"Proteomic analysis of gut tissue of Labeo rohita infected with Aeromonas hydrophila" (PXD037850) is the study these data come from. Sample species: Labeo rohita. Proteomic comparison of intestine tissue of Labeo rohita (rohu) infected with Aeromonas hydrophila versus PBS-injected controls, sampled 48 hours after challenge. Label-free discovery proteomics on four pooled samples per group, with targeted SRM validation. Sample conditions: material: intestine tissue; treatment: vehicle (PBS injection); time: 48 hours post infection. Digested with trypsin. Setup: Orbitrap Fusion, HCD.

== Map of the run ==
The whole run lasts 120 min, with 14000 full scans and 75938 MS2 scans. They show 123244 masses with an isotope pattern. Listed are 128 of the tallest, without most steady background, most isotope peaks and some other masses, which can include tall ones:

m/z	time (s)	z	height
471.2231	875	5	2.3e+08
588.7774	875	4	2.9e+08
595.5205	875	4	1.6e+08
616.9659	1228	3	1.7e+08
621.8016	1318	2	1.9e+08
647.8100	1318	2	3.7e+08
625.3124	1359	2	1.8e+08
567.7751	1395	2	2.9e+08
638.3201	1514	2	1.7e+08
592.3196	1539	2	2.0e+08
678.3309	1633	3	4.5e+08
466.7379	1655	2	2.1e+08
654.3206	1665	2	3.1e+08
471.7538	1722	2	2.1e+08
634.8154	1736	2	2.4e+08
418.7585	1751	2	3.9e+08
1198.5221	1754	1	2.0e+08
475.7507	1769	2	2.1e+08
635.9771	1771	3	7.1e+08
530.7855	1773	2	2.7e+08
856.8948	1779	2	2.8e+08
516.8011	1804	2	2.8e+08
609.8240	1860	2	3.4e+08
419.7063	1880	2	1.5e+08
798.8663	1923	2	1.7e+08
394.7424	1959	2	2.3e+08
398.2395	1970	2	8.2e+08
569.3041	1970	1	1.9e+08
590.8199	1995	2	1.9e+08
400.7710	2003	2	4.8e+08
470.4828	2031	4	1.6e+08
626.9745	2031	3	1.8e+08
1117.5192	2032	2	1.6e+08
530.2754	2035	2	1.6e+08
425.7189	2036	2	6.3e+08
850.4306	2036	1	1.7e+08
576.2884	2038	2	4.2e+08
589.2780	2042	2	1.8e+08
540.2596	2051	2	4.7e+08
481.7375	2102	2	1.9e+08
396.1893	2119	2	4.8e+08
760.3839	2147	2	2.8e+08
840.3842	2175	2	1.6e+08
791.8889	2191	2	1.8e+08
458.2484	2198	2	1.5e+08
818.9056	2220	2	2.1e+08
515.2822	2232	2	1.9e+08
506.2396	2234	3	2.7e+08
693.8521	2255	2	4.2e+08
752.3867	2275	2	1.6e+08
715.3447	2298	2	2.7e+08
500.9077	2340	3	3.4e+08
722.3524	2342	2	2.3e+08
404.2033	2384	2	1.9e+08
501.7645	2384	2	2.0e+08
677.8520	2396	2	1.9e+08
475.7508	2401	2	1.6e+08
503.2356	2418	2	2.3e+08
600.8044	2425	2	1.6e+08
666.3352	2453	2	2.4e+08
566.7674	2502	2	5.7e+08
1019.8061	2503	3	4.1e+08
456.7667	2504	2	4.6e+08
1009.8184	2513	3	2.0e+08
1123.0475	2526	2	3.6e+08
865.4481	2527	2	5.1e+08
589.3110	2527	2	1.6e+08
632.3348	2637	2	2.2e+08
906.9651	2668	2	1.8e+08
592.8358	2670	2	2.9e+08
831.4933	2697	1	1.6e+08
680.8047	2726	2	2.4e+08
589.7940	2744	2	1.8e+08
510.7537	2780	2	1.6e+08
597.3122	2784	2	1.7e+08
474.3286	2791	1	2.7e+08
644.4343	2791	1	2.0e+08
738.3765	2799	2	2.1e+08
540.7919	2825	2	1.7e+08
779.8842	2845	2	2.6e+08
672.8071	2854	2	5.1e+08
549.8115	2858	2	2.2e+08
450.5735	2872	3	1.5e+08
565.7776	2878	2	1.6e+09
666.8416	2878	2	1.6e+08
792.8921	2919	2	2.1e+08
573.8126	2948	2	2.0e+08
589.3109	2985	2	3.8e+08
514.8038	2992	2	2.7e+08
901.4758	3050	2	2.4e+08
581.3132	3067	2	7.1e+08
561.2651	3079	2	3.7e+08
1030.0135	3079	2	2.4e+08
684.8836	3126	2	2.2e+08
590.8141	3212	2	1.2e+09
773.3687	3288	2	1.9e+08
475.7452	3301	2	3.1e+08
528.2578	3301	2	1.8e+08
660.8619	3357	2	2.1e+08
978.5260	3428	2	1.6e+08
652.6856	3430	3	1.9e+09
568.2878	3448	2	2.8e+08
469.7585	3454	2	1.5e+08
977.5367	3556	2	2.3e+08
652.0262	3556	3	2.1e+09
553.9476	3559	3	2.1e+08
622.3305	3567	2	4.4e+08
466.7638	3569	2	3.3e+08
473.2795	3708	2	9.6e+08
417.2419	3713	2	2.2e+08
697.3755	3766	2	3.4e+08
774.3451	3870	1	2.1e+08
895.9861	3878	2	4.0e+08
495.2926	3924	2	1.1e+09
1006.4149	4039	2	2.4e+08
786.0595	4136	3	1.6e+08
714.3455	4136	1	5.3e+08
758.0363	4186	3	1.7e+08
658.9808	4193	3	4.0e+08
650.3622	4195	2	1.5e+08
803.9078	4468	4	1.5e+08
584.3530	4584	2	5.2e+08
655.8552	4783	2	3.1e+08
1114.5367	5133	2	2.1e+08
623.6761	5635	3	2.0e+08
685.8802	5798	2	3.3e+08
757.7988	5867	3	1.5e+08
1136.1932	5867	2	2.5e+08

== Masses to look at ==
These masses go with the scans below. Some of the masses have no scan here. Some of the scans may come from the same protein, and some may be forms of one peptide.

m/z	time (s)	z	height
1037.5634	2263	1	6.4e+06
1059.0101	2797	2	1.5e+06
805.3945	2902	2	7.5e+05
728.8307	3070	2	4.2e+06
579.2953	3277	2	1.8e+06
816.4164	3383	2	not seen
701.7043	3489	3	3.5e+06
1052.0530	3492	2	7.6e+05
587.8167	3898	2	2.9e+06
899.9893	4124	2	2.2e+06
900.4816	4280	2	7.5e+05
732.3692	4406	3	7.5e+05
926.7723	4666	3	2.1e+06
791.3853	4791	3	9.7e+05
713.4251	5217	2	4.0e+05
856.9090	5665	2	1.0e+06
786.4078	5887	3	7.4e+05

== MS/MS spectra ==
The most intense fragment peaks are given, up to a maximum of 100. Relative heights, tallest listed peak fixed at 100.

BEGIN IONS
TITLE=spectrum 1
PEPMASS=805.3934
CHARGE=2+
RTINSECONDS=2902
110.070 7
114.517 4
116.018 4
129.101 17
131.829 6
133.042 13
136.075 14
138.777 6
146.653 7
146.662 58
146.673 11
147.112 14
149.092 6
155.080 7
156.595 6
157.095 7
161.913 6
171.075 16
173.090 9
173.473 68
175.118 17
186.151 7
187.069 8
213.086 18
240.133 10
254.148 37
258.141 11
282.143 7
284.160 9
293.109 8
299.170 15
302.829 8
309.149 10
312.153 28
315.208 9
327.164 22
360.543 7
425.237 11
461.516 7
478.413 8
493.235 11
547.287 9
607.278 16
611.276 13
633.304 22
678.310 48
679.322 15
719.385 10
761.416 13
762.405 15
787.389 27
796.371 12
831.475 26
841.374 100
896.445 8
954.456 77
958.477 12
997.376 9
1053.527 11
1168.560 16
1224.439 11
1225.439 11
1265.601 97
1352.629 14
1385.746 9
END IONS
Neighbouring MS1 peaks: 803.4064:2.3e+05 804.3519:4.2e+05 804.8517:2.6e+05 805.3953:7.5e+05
Leading candidate: VGTSPDVLYANSGSSR - very strong, 99%
Peak labels:
129.101	a2
136.075	immonium Y
157.095	b2
175.118	y1
213.086	int. PD
240.133	b3-H2O
258.141	b3
312.153	int. PDV
327.164	b4-H2O
425.237	int. PDVL
493.235	y5
607.278	y6
633.304	y12++
678.310	y7
796.371	p-H2O++
841.374	y8
954.456	y9
1053.527	y10
1168.560	y11
1265.601	y12
1352.629	y13

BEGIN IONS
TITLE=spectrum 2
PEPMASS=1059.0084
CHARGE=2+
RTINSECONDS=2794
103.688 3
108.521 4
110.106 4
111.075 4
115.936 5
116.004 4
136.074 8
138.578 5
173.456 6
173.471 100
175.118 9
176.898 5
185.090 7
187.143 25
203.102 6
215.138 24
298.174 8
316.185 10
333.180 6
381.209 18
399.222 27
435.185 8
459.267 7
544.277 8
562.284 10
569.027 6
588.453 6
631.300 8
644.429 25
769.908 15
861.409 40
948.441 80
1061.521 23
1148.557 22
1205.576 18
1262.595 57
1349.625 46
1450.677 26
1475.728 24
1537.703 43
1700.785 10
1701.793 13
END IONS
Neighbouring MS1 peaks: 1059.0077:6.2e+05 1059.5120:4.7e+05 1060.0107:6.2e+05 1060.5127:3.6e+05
Leading candidate: TITTYSTSGGSISGGGGSSGGGIR - very strong, 99%
Peak labels:
136.074	immonium Y
175.118	y1
185.090	int. TT-H2O
187.143	a2
203.102	int. TT
215.138	b2
298.174	b3-H2O
316.185	b3
399.222	b4-H2O
459.267	y5
562.284	b5-H2O
861.409	y11
948.441	y12
1061.521	y13
1148.557	y14
1205.576	y15
1262.595	y16
1349.625	y17
1450.677	y18
1537.703	y19
1700.785	y20
1701.793	y20 isotope

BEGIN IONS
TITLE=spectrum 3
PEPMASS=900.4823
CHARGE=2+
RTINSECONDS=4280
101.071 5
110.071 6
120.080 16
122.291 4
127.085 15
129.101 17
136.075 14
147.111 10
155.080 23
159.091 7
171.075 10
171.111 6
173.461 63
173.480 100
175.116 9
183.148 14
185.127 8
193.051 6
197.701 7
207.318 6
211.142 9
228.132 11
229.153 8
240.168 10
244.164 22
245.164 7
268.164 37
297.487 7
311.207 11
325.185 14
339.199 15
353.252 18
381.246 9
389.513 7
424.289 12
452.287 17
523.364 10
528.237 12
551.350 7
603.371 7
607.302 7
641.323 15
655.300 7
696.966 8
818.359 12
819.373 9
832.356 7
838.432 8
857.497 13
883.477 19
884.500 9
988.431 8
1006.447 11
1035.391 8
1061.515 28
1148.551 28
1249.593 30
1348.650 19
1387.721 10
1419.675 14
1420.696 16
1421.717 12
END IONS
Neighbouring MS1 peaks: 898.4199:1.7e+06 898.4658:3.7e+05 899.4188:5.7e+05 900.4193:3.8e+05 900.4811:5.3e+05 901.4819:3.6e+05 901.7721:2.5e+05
Leading candidate: GPIIAVTSPNN(deam)SFSAVPK - weak, 45% / GPIIAVTSPN(deam)NSFSAVPK - weak, 45%
The fragments leave the site open.
Peak labels for the first candidate:
120.080	immonium F
127.085	a2
129.101	y1-H2O
147.111	y1
155.080	b2
240.168	a3
244.164	y2
268.164	b3
353.252	a4
381.246	b4
424.289	a5
452.287	b5
551.350	b6
1061.515	y10
1148.551	y11
1249.593	y12
1348.650	y13

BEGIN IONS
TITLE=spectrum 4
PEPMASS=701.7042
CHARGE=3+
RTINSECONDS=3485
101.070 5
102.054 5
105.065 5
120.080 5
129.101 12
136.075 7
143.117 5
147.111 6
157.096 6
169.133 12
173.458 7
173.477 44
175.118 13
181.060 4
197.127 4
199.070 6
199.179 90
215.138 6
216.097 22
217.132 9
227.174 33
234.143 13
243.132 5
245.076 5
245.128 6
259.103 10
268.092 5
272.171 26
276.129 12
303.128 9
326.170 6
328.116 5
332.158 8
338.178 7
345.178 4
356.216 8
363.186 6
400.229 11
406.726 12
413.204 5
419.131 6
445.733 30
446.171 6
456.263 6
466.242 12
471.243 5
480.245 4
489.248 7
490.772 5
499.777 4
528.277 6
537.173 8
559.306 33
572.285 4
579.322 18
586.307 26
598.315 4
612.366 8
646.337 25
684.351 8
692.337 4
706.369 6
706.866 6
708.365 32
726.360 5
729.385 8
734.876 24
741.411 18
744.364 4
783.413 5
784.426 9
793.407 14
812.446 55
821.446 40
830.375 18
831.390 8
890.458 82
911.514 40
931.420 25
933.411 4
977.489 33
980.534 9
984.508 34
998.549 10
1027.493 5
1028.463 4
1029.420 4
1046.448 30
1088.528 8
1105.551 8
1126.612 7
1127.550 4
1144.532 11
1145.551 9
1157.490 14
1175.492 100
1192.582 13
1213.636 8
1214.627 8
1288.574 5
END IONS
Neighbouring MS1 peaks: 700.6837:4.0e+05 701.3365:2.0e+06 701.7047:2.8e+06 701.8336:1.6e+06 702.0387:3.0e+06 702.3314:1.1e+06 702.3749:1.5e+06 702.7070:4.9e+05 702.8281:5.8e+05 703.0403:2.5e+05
Leading candidate: KPLSSVEAVSQSPFSPVESK - very strong, 99%
Peak labels:
101.070	immonium Q
102.054	immonium E
120.080	immonium F
129.101	y1-H2O
147.111	y1
234.143	y2
303.128	int. SQS
326.170	int. PVE
332.158	int. SPF
345.178	y3-H2O
363.186	y3
406.726	b8++
413.204	int. SPVE
445.733	y8++
456.263	b9++
480.245	y9-H2O++
489.248	y9++
490.772	b10-H2O++
499.777	b10++
528.277	int. PFSPV
559.306	y5
598.315	b12-H2O++
612.366	b6
646.337	y6
729.385	b14++
741.411	b7
793.407	y7
812.446	b8
890.458	y8
911.514	b9
977.489	y9
980.534	b10-H2O
998.549	b10
1088.528	y10-NH3
1105.551	y10
1126.612	b11
1192.582	y11
1213.636	b12

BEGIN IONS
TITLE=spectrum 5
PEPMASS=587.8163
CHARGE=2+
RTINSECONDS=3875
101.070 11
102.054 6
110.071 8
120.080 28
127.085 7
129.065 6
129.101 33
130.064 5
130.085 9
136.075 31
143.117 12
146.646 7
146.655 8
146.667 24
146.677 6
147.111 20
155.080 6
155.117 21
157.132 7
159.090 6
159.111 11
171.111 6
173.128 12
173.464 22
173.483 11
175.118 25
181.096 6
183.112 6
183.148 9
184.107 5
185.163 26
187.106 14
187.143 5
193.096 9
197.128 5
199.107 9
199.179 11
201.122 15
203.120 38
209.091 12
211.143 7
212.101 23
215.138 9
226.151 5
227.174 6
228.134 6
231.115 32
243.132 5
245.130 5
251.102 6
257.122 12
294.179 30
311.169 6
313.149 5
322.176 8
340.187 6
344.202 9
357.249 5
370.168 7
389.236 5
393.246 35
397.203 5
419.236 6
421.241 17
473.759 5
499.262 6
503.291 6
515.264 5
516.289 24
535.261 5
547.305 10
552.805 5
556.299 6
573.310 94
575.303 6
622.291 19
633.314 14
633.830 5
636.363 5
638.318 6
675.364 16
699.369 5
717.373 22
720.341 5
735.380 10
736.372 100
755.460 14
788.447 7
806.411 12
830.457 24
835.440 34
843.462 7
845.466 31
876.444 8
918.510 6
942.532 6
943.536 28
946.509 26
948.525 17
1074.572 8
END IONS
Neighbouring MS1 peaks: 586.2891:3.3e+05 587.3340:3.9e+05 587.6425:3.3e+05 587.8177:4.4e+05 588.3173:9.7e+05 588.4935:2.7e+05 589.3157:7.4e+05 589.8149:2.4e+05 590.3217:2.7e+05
Leading candidate: EPIVYGPPFR - very strong, 99%
Peak labels:
102.054	a1
120.080	immonium F
136.075	immonium Y
175.118	y1
199.107	a2
209.091	b2-H2O
322.176	b3-H2O
340.187	b3
419.236	y3
421.241	b4-H2O
499.262	y4-NH3
516.289	y4
573.310	y5
736.372	y6
835.440	y7
948.525	y8

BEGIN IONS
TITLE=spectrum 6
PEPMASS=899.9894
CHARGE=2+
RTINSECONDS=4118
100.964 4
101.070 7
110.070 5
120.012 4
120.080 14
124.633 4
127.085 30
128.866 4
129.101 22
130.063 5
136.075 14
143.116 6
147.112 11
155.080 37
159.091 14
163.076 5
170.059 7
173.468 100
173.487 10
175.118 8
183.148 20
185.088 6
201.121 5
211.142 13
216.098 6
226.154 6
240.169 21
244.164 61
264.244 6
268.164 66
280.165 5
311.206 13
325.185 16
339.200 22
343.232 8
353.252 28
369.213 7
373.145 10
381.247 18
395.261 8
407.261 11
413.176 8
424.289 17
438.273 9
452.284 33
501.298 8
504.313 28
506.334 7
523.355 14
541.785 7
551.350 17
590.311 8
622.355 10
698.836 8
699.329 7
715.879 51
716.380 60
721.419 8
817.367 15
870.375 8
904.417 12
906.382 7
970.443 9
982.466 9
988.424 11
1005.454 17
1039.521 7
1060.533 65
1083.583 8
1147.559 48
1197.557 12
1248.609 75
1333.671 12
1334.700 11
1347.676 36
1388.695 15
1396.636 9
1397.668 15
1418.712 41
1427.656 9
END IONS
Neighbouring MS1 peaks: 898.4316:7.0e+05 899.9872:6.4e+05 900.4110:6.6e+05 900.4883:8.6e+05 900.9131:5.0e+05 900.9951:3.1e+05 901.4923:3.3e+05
Leading candidate: GPIIAVTSPNNSFSAVPK - very strong, 99%
Peak labels:
120.080	immonium F
127.085	a2
129.101	y1-H2O
147.112	y1
155.080	b2
183.148	int. PI-CO
201.121	int. VT
211.142	int. PI
226.154	y2-H2O
240.169	a3
244.164	y2
268.164	b3
343.232	y3
353.252	a4
381.247	b4
395.261	int. PIIA
413.176	int. SPNN
424.289	a5
452.284	b5
501.298	y5
523.355	a6
551.350	b6
721.419	b8-H2O
1060.533	y10
1147.559	y11
1248.609	y12
1347.676	y13
1418.712	y14

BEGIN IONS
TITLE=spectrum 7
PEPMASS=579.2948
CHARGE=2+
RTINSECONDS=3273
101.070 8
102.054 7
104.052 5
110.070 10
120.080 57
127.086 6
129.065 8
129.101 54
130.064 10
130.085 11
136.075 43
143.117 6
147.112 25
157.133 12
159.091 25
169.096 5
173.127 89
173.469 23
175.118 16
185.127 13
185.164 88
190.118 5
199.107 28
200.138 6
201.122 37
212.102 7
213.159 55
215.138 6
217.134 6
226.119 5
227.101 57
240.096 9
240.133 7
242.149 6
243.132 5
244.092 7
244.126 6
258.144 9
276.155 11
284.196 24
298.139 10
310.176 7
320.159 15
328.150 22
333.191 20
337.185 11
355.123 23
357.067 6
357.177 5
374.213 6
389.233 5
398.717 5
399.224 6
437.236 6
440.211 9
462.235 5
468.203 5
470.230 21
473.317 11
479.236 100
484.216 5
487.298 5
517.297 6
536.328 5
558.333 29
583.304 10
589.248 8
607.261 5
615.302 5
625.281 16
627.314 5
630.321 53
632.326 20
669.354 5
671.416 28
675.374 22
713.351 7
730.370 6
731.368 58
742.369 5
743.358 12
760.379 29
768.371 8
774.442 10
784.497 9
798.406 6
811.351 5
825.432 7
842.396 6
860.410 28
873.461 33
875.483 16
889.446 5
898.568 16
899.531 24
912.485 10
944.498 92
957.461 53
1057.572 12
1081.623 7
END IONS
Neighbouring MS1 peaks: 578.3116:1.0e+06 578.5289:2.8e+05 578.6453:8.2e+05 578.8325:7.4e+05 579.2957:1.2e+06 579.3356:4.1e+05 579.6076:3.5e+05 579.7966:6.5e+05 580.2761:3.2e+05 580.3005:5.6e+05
Leading candidate: SLPETPAEWK - very strong, 99%
Peak labels:
102.054	immonium E
129.101	y1-H2O
130.085	y1-NH3
147.112	y1
159.091	immonium W
173.127	a2
201.122	b2
298.139	int. PAE
328.150	int. PET
333.191	y2
462.235	y3
470.230	y8-H2O++
479.236	y8++
484.216	int. PAEW
625.281	int. PETPAE
630.321	y5
713.351	y6-H2O
731.368	y6
842.396	y7-H2O
860.410	y7
957.461	y8
Probably mixed in: VLALQDQLEK (2+, m/z 578.83): b2 213.159, y2 276.155, b3 284.196, y4 517.297, y5 632.326, y6 760.379, y7 873.461, y8 944.498

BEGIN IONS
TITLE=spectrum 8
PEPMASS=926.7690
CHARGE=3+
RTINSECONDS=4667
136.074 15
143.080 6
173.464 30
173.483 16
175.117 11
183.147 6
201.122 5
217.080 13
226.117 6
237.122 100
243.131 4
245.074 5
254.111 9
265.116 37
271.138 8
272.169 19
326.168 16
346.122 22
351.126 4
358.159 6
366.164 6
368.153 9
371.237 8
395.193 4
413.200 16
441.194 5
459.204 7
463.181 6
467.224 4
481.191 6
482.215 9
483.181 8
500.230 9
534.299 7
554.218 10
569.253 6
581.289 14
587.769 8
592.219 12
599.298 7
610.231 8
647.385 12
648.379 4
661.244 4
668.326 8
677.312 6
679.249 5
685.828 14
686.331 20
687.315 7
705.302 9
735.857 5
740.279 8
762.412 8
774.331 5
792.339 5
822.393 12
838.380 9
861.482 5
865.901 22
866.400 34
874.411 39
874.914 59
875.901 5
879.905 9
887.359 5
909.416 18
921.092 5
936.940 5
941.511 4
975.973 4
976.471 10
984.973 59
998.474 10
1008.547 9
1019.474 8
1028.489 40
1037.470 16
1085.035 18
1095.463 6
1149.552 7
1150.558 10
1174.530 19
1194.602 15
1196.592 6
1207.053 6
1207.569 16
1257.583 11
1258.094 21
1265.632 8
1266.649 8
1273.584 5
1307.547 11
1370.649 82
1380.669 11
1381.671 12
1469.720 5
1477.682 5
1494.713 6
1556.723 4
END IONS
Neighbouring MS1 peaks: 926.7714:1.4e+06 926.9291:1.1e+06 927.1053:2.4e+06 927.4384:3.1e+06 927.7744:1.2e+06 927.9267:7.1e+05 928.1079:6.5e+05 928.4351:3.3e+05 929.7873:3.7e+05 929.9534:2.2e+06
Leading candidate: TYTDELSPLDSSVPVHQAANWYER - very strong, 99%
Peak labels:
136.074	immonium Y
143.080	int. AA
175.117	y1
201.122	int. LS
217.080	int. TD
237.122	a2
243.131	int. EL
245.074	int. DE
265.116	b2
271.138	int. QAA
326.168	int. PLD
346.122	int. TDE
358.159	int. DEL
366.164	b3
413.200	int. SPLD
459.204	int. TDEL
463.181	b4-H2O
467.224	y3
481.191	b4
500.230	int. PLDSS
587.769	y9++
592.219	b5-H2O
599.298	int. PLDSSV
610.231	b5
677.312	y11-NH3++
685.828	y11++
686.331	y11++ isotope
705.302	b6-H2O
792.339	b7-H2O
822.393	y14++
838.380	y6
879.905	y15++
909.416	y7
921.092	p-NH3+++
975.973	y17-H2O++
976.471	y17-NH3++
984.973	y17++
1028.489	y18++
1037.470	y8
1085.035	y19++
1149.552	y20++
1174.530	y9
1207.053	y21++
1257.583	y22++
1258.094	y22++ isotope
1273.584	y10
1370.649	y11
1469.720	y12

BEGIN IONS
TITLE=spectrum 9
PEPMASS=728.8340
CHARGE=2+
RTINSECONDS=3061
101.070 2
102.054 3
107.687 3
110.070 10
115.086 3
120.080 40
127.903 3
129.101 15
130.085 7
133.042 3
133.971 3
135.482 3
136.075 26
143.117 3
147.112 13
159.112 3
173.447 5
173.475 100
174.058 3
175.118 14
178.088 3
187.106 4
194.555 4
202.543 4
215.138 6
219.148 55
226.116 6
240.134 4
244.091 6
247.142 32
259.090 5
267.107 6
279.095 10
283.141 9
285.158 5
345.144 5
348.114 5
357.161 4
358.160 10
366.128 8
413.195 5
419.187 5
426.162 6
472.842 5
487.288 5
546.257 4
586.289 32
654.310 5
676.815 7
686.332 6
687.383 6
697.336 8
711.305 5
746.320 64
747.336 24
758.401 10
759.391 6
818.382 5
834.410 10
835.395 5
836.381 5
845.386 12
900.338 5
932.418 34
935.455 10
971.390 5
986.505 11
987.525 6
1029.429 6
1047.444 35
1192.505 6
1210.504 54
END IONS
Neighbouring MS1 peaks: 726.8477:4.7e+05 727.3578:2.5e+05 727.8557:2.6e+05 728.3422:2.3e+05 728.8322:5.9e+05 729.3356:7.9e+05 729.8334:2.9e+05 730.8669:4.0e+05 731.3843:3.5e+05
Leading candidate: VFYDSVC(cam)GPQER - very strong, 99%
Peak labels:
101.070	immonium Q
102.054	immonium E
120.080	immonium F
133.042	immonium C(cam)
136.075	immonium Y
159.112	int. SV-CO
175.118	y1
187.106	int. SV
219.148	a2
226.116	int. PQ
247.142	b2
279.095	int. YD
348.114	int. YDS-H2O
366.128	int. YDS
426.162	int. FYD
586.289	y5
746.320	y6
845.386	y7
932.418	y8
1029.429	y9-H2O
1047.444	y9
1192.505	y10-H2O
1210.504	y10

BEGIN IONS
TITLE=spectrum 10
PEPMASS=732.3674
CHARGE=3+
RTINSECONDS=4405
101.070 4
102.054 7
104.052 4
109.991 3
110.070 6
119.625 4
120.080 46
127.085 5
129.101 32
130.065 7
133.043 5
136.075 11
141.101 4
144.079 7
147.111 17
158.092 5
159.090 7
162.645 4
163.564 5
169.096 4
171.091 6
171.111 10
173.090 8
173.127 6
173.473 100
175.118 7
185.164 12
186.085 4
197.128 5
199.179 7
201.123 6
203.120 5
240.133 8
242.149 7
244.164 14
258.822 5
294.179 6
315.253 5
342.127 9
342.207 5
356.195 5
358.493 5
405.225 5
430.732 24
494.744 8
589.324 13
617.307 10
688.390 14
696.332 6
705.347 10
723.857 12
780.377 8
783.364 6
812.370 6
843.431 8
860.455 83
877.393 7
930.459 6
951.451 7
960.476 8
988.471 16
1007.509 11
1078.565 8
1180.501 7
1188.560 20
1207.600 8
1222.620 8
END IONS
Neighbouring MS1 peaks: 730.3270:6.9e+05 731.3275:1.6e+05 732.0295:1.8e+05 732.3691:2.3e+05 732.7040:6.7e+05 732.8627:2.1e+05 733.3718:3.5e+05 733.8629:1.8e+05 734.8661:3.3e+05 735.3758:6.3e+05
Leading candidate: KFDLNSPWEAFPAYREPK - strong, 90%
Peak labels:
102.054	immonium E
120.080	immonium F
129.101	y1-H2O
136.075	immonium Y
141.101	int. PA-CO
147.111	y1
159.090	immonium W
169.096	int. PA
244.164	y2
430.732	y7++
494.744	b8++
705.347	b6
780.377	y13-H2O++
843.431	y7-NH3
860.455	y7
951.451	y16-H2O++
988.471	b8
1078.565	y9
1188.560	b10
1207.600	y10

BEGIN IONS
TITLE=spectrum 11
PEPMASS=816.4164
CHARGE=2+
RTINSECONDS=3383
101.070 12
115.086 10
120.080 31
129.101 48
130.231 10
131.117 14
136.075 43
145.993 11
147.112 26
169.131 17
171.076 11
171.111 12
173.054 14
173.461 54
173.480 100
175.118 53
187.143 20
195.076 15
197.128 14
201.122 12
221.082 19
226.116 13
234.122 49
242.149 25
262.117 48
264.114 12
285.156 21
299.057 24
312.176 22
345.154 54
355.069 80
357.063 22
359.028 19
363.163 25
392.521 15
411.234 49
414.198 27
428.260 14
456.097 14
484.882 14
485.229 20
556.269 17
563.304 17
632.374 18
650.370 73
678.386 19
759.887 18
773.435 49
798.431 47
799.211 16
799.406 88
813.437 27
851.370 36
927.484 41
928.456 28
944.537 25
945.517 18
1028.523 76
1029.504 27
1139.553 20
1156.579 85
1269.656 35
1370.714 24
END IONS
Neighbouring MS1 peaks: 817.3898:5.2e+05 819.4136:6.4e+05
Leading candidate: NFTLQTNYPQLHR - very strong, 99%
Peak labels:
101.070	immonium Q
120.080	immonium F
136.075	immonium Y
175.118	y1
234.122	a2
262.117	b2
312.176	y2
345.154	b3-H2O
363.163	b3
650.370	y5
813.437	y6
927.484	y7
1028.523	y8
1139.553	y9-NH3
1156.579	y9
1269.656	y10
1370.714	y11

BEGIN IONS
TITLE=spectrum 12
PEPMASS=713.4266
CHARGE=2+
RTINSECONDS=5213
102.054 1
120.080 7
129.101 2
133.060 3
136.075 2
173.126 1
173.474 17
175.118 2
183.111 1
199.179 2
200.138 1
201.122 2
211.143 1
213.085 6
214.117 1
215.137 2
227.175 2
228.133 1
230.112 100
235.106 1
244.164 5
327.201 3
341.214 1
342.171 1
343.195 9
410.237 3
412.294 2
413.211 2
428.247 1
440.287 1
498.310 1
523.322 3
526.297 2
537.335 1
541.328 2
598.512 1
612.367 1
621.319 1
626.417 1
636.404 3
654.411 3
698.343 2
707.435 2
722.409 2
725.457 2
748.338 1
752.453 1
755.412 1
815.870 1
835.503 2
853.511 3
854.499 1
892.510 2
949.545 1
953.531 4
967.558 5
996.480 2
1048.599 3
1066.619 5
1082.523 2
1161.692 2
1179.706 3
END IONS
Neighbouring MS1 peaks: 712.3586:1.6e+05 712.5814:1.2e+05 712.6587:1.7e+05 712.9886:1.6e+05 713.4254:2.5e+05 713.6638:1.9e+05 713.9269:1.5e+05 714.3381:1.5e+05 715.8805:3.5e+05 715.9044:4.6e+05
Leading candidate: (carb)-SVLVVLALVAQDR - strong, 85%
Peak labels:
175.118	y1
230.112	b2
343.195	b3
523.322	b5-H2O
541.328	b5
626.417	a6
636.404	b6-H2O
654.411	b6
707.435	b7-H2O
725.457	b7
755.412	y7-NH3
967.558	y9-NH3
1066.619	y10-NH3
1179.706	y11-NH3

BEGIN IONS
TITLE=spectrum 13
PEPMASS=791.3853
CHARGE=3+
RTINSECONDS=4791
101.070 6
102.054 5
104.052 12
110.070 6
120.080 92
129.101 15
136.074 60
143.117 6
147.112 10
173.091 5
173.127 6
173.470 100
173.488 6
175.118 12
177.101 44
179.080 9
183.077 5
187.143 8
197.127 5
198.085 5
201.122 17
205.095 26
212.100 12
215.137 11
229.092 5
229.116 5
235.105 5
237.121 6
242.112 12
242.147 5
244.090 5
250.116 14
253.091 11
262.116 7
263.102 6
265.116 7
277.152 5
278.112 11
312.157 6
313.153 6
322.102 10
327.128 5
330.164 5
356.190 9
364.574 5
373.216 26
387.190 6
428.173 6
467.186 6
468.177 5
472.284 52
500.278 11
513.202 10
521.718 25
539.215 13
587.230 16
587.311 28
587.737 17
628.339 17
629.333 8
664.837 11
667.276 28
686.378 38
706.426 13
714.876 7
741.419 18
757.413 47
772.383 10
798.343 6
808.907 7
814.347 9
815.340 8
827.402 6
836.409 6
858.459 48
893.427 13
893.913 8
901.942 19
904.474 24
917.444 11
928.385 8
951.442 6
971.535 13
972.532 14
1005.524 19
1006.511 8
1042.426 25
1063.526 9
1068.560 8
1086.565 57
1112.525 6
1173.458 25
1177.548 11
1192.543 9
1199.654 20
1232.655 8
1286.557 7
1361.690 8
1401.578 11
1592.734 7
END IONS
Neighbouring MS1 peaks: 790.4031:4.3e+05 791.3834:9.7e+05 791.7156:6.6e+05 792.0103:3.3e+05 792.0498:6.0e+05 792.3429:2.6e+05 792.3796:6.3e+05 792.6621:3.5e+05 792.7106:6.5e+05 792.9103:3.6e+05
Leading candidate: DHTNAQFNNMIDLTAVDVPTR - very strong, 99%
Peak labels:
101.070	immonium Q
104.052	immonium M
110.070	immonium H
120.080	immonium F
173.091	int. TA
175.118	y1
187.143	int. LT-CO
197.127	int. VP
201.122	int. ID-CO
215.137	int. LT
229.092	int. NN
229.116	int. ID
253.091	b2
262.116	int. FN
330.164	int. DLT
356.190	y3-NH3
373.216	y3
468.177	b4
472.284	y4
513.202	b9-NH3++
521.718	b9++
539.215	b5
587.230	b10++
587.311	y5
587.737	b10++ isotope
667.276	b6
686.378	y6
757.413	y7
814.347	b7
858.459	y8
917.444	y16++
928.385	b8
971.535	y9
972.532	y9 isotope
1042.426	b9
1068.560	y10-H2O
1086.565	y10
1173.458	b10
1199.654	y11
1286.557	b11
1401.578	b12

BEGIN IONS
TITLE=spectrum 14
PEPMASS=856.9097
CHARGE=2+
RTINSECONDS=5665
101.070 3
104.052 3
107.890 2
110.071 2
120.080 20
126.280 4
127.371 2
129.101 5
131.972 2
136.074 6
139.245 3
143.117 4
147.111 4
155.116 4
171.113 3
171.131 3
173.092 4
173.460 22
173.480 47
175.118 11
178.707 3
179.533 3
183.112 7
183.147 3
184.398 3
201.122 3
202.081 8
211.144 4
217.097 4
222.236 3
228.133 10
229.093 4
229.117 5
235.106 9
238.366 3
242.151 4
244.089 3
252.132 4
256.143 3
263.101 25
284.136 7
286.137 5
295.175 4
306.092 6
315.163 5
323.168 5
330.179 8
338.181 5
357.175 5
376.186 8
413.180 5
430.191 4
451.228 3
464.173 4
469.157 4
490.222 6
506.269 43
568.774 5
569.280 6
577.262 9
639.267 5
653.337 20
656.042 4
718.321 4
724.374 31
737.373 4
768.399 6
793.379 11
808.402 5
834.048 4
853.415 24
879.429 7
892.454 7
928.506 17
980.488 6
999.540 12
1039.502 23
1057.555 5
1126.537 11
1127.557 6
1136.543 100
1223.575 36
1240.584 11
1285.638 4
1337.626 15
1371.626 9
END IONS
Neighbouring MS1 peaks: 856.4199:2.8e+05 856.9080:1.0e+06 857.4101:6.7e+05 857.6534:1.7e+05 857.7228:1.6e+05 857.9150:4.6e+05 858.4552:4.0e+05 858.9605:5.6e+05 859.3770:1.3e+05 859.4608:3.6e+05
Leading candidate: FDLNSPWEAFPAYR - very strong, 99%
Peak labels:
120.080	immonium F
136.074	immonium Y
175.118	y1
201.122	int. DL-CO
202.081	int. NS
228.133	int. LN
229.117	int. DL
235.106	a2
256.143	int. PW-CO
263.101	b2
284.136	int. PW
315.163	int. LNS
338.181	y2
376.186	b3
413.180	int. PWE
430.191	int. DLNS
490.222	b4
506.269	y4
568.774	y9++
569.280	y9++ isotope
577.262	b5
653.337	y5
724.374	y6
853.415	y7
1039.502	y8
1136.543	y9
1223.575	y10
1337.626	y11

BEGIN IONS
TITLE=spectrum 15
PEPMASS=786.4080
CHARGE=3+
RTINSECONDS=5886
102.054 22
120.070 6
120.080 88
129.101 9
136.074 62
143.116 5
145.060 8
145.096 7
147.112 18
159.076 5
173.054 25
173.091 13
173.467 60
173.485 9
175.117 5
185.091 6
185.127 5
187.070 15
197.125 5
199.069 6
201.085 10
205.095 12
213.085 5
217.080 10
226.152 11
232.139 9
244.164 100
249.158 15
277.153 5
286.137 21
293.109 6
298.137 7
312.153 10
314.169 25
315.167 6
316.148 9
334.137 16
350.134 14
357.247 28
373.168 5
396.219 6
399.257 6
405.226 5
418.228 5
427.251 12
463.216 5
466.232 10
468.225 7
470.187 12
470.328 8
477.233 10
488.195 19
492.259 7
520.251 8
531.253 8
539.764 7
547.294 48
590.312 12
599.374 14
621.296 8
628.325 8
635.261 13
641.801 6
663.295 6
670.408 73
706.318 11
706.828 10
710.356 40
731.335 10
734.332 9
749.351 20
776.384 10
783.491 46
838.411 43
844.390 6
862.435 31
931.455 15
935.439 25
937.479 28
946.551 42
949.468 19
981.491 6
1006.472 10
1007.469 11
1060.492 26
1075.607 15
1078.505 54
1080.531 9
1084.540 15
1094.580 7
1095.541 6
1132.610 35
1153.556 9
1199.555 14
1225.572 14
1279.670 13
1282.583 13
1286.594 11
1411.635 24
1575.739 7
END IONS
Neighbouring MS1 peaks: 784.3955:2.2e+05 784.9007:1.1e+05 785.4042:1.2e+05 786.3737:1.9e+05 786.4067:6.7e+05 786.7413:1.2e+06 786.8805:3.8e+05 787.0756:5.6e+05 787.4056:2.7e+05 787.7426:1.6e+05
Leading candidate: DPVAHTQLSEFGEYIAEILPK - very strong, 99%
Peak labels:
102.054	immonium E
120.080	immonium F
129.101	y1-H2O
136.074	immonium Y
147.112	y1
159.076	int. GE-CO
173.091	int. AE-CO
185.091	a2
185.127	int. IA
187.070	int. GE
197.125	int. PV
199.069	int. SE-H2O
201.085	int. AE
205.095	int. FG
213.085	b2
217.080	int. SE
226.152	y2-H2O
244.164	y2
249.158	int. YI-CO
277.153	int. YI
293.109	int. EY
312.153	b3
314.169	int. IAE
334.137	int. EFG
350.134	int. GEY
357.247	y3
427.251	int. IAEI
463.216	int. GEYI
466.232	b9-H2O++
470.328	y4
477.233	int. LSEF
520.251	b5
539.764	b10++
599.374	y5
621.296	b6
641.801	b12++
670.408	y6
706.318	b13++
731.335	b7-H2O
749.351	b7
783.491	y7
844.390	b15++
862.435	b8
931.455	b9-H2O
935.439	b17-H2O++
946.551	y8
949.468	b9
1060.492	b10-H2O
1075.607	y9
1078.505	b10
1132.610	y10
1225.572	b11
1279.670	y11
1282.583	b12
1411.635	b13

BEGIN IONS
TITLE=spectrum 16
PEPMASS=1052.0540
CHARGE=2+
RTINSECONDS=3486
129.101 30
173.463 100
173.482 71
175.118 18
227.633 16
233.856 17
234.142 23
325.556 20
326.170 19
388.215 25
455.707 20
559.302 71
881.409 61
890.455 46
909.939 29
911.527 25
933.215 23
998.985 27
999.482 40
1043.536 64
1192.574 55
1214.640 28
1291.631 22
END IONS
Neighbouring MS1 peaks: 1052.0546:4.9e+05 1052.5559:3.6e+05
Same neutral mass as scan 4, at another charge and at about the same time. The peaks in common include that scan's y2, y5, y8 and y11.
Leading candidate: KPLSSVEAVSQSPFSPVESK - strong, 90%
Peak labels:
129.101	y1-H2O
234.142	y2
326.170	int. PVE
559.302	y5
890.455	y8
1043.536	p-NH3++
1192.574	y11
1291.631	y12

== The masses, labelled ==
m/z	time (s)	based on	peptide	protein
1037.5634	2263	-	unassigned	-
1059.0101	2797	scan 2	TITTYSTSGGSISGGGGSSGGGIR	Intermediate filament protein ON3 (A0ABQ8LH71)
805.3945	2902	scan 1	VGTSPDVLYANSGSSR	Carboxypeptidase O (A0A498NF92)
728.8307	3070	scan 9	VFYDSVC(cam)GPQER	Synaptopodin-2 (A0ABQ8N0C9)
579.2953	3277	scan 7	SLPETPAEWK	Synaptopodin-2 (A0ABQ8N0C9)
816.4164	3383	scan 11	NFTLQTNYPQLHR	Synaptopodin-2 (A0ABQ8N0C9)
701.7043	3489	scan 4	KPLSSVEAVSQSPFSPVESK	Synaptopodin-2 (A0ABQ8N0C9)
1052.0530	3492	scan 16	KPLSSVEAVSQSPFSPVESK	Synaptopodin-2 (A0ABQ8N0C9)
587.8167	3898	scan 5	EPIVYGPPFR	Synaptopodin-2 (A0ABQ8N0C9)
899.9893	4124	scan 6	GPIIAVTSPNNSFSAVPK	Synaptopodin-2 (A0ABQ8N0C9)
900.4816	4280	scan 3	GPIIAVTSPNN(deam)SFSAVPK (site uncertain)	Synaptopodin-2 (A0ABQ8N0C9)
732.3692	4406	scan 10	KFDLNSPWEAFPAYREPK	NADH dehydrogenase [ubiquinone] iron-sulfur protein 3, mitochondrial (A0ABQ8MI59)
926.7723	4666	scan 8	TYTDELSPLDSSVPVHQAANWYER	NADH dehydrogenase [ubiquinone] iron-sulfur protein 3, mitochondrial (A0ABQ8MI59)
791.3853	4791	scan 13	DHTNAQFNNMIDLTAVDVPTR	NADH dehydrogenase [ubiquinone] iron-sulfur protein 3, mitochondrial (A0ABQ8MI59)
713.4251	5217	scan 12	(carb)-SVLVVLALVAQDR	Carboxypeptidase O (A0A498NF92)
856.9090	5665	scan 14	FDLNSPWEAFPAYR	NADH dehydrogenase [ubiquinone] iron-sulfur protein 3, mitochondrial (A0ABQ8MI59)
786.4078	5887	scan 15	DPVAHTQLSEFGEYIAEILPK	NADH dehydrogenase [ubiquinone] iron-sulfur protein 3, mitochondrial (A0ABQ8MI59)

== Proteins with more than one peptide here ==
- Scans 1 and 12: 2 peptides of Carboxypeptidase O (ROHU_018089, A0A498NF92). These scans cover residues 2-14 and 240-255 of its 301 residues.
- Scans 3, 4, 5, 6, 7, 9, 11 and 16: 6 peptides of Synaptopodin-2 (H4Q32_005278, A0ABQ8N0C9). These scans cover residues 704-723, 731-740, 743-782 and 802-814 of its 819 residues.
- Scans 8, 10, 13, 14 and 15: 5 peptides of NADH dehydrogenase [ubiquinone] iron-sulfur protein 3, mitochondrial (H4Q32_001439, A0ABQ8MI59). These scans cover residues 232-252, 283-303, 326-349 and 413-430 of its 443 residues.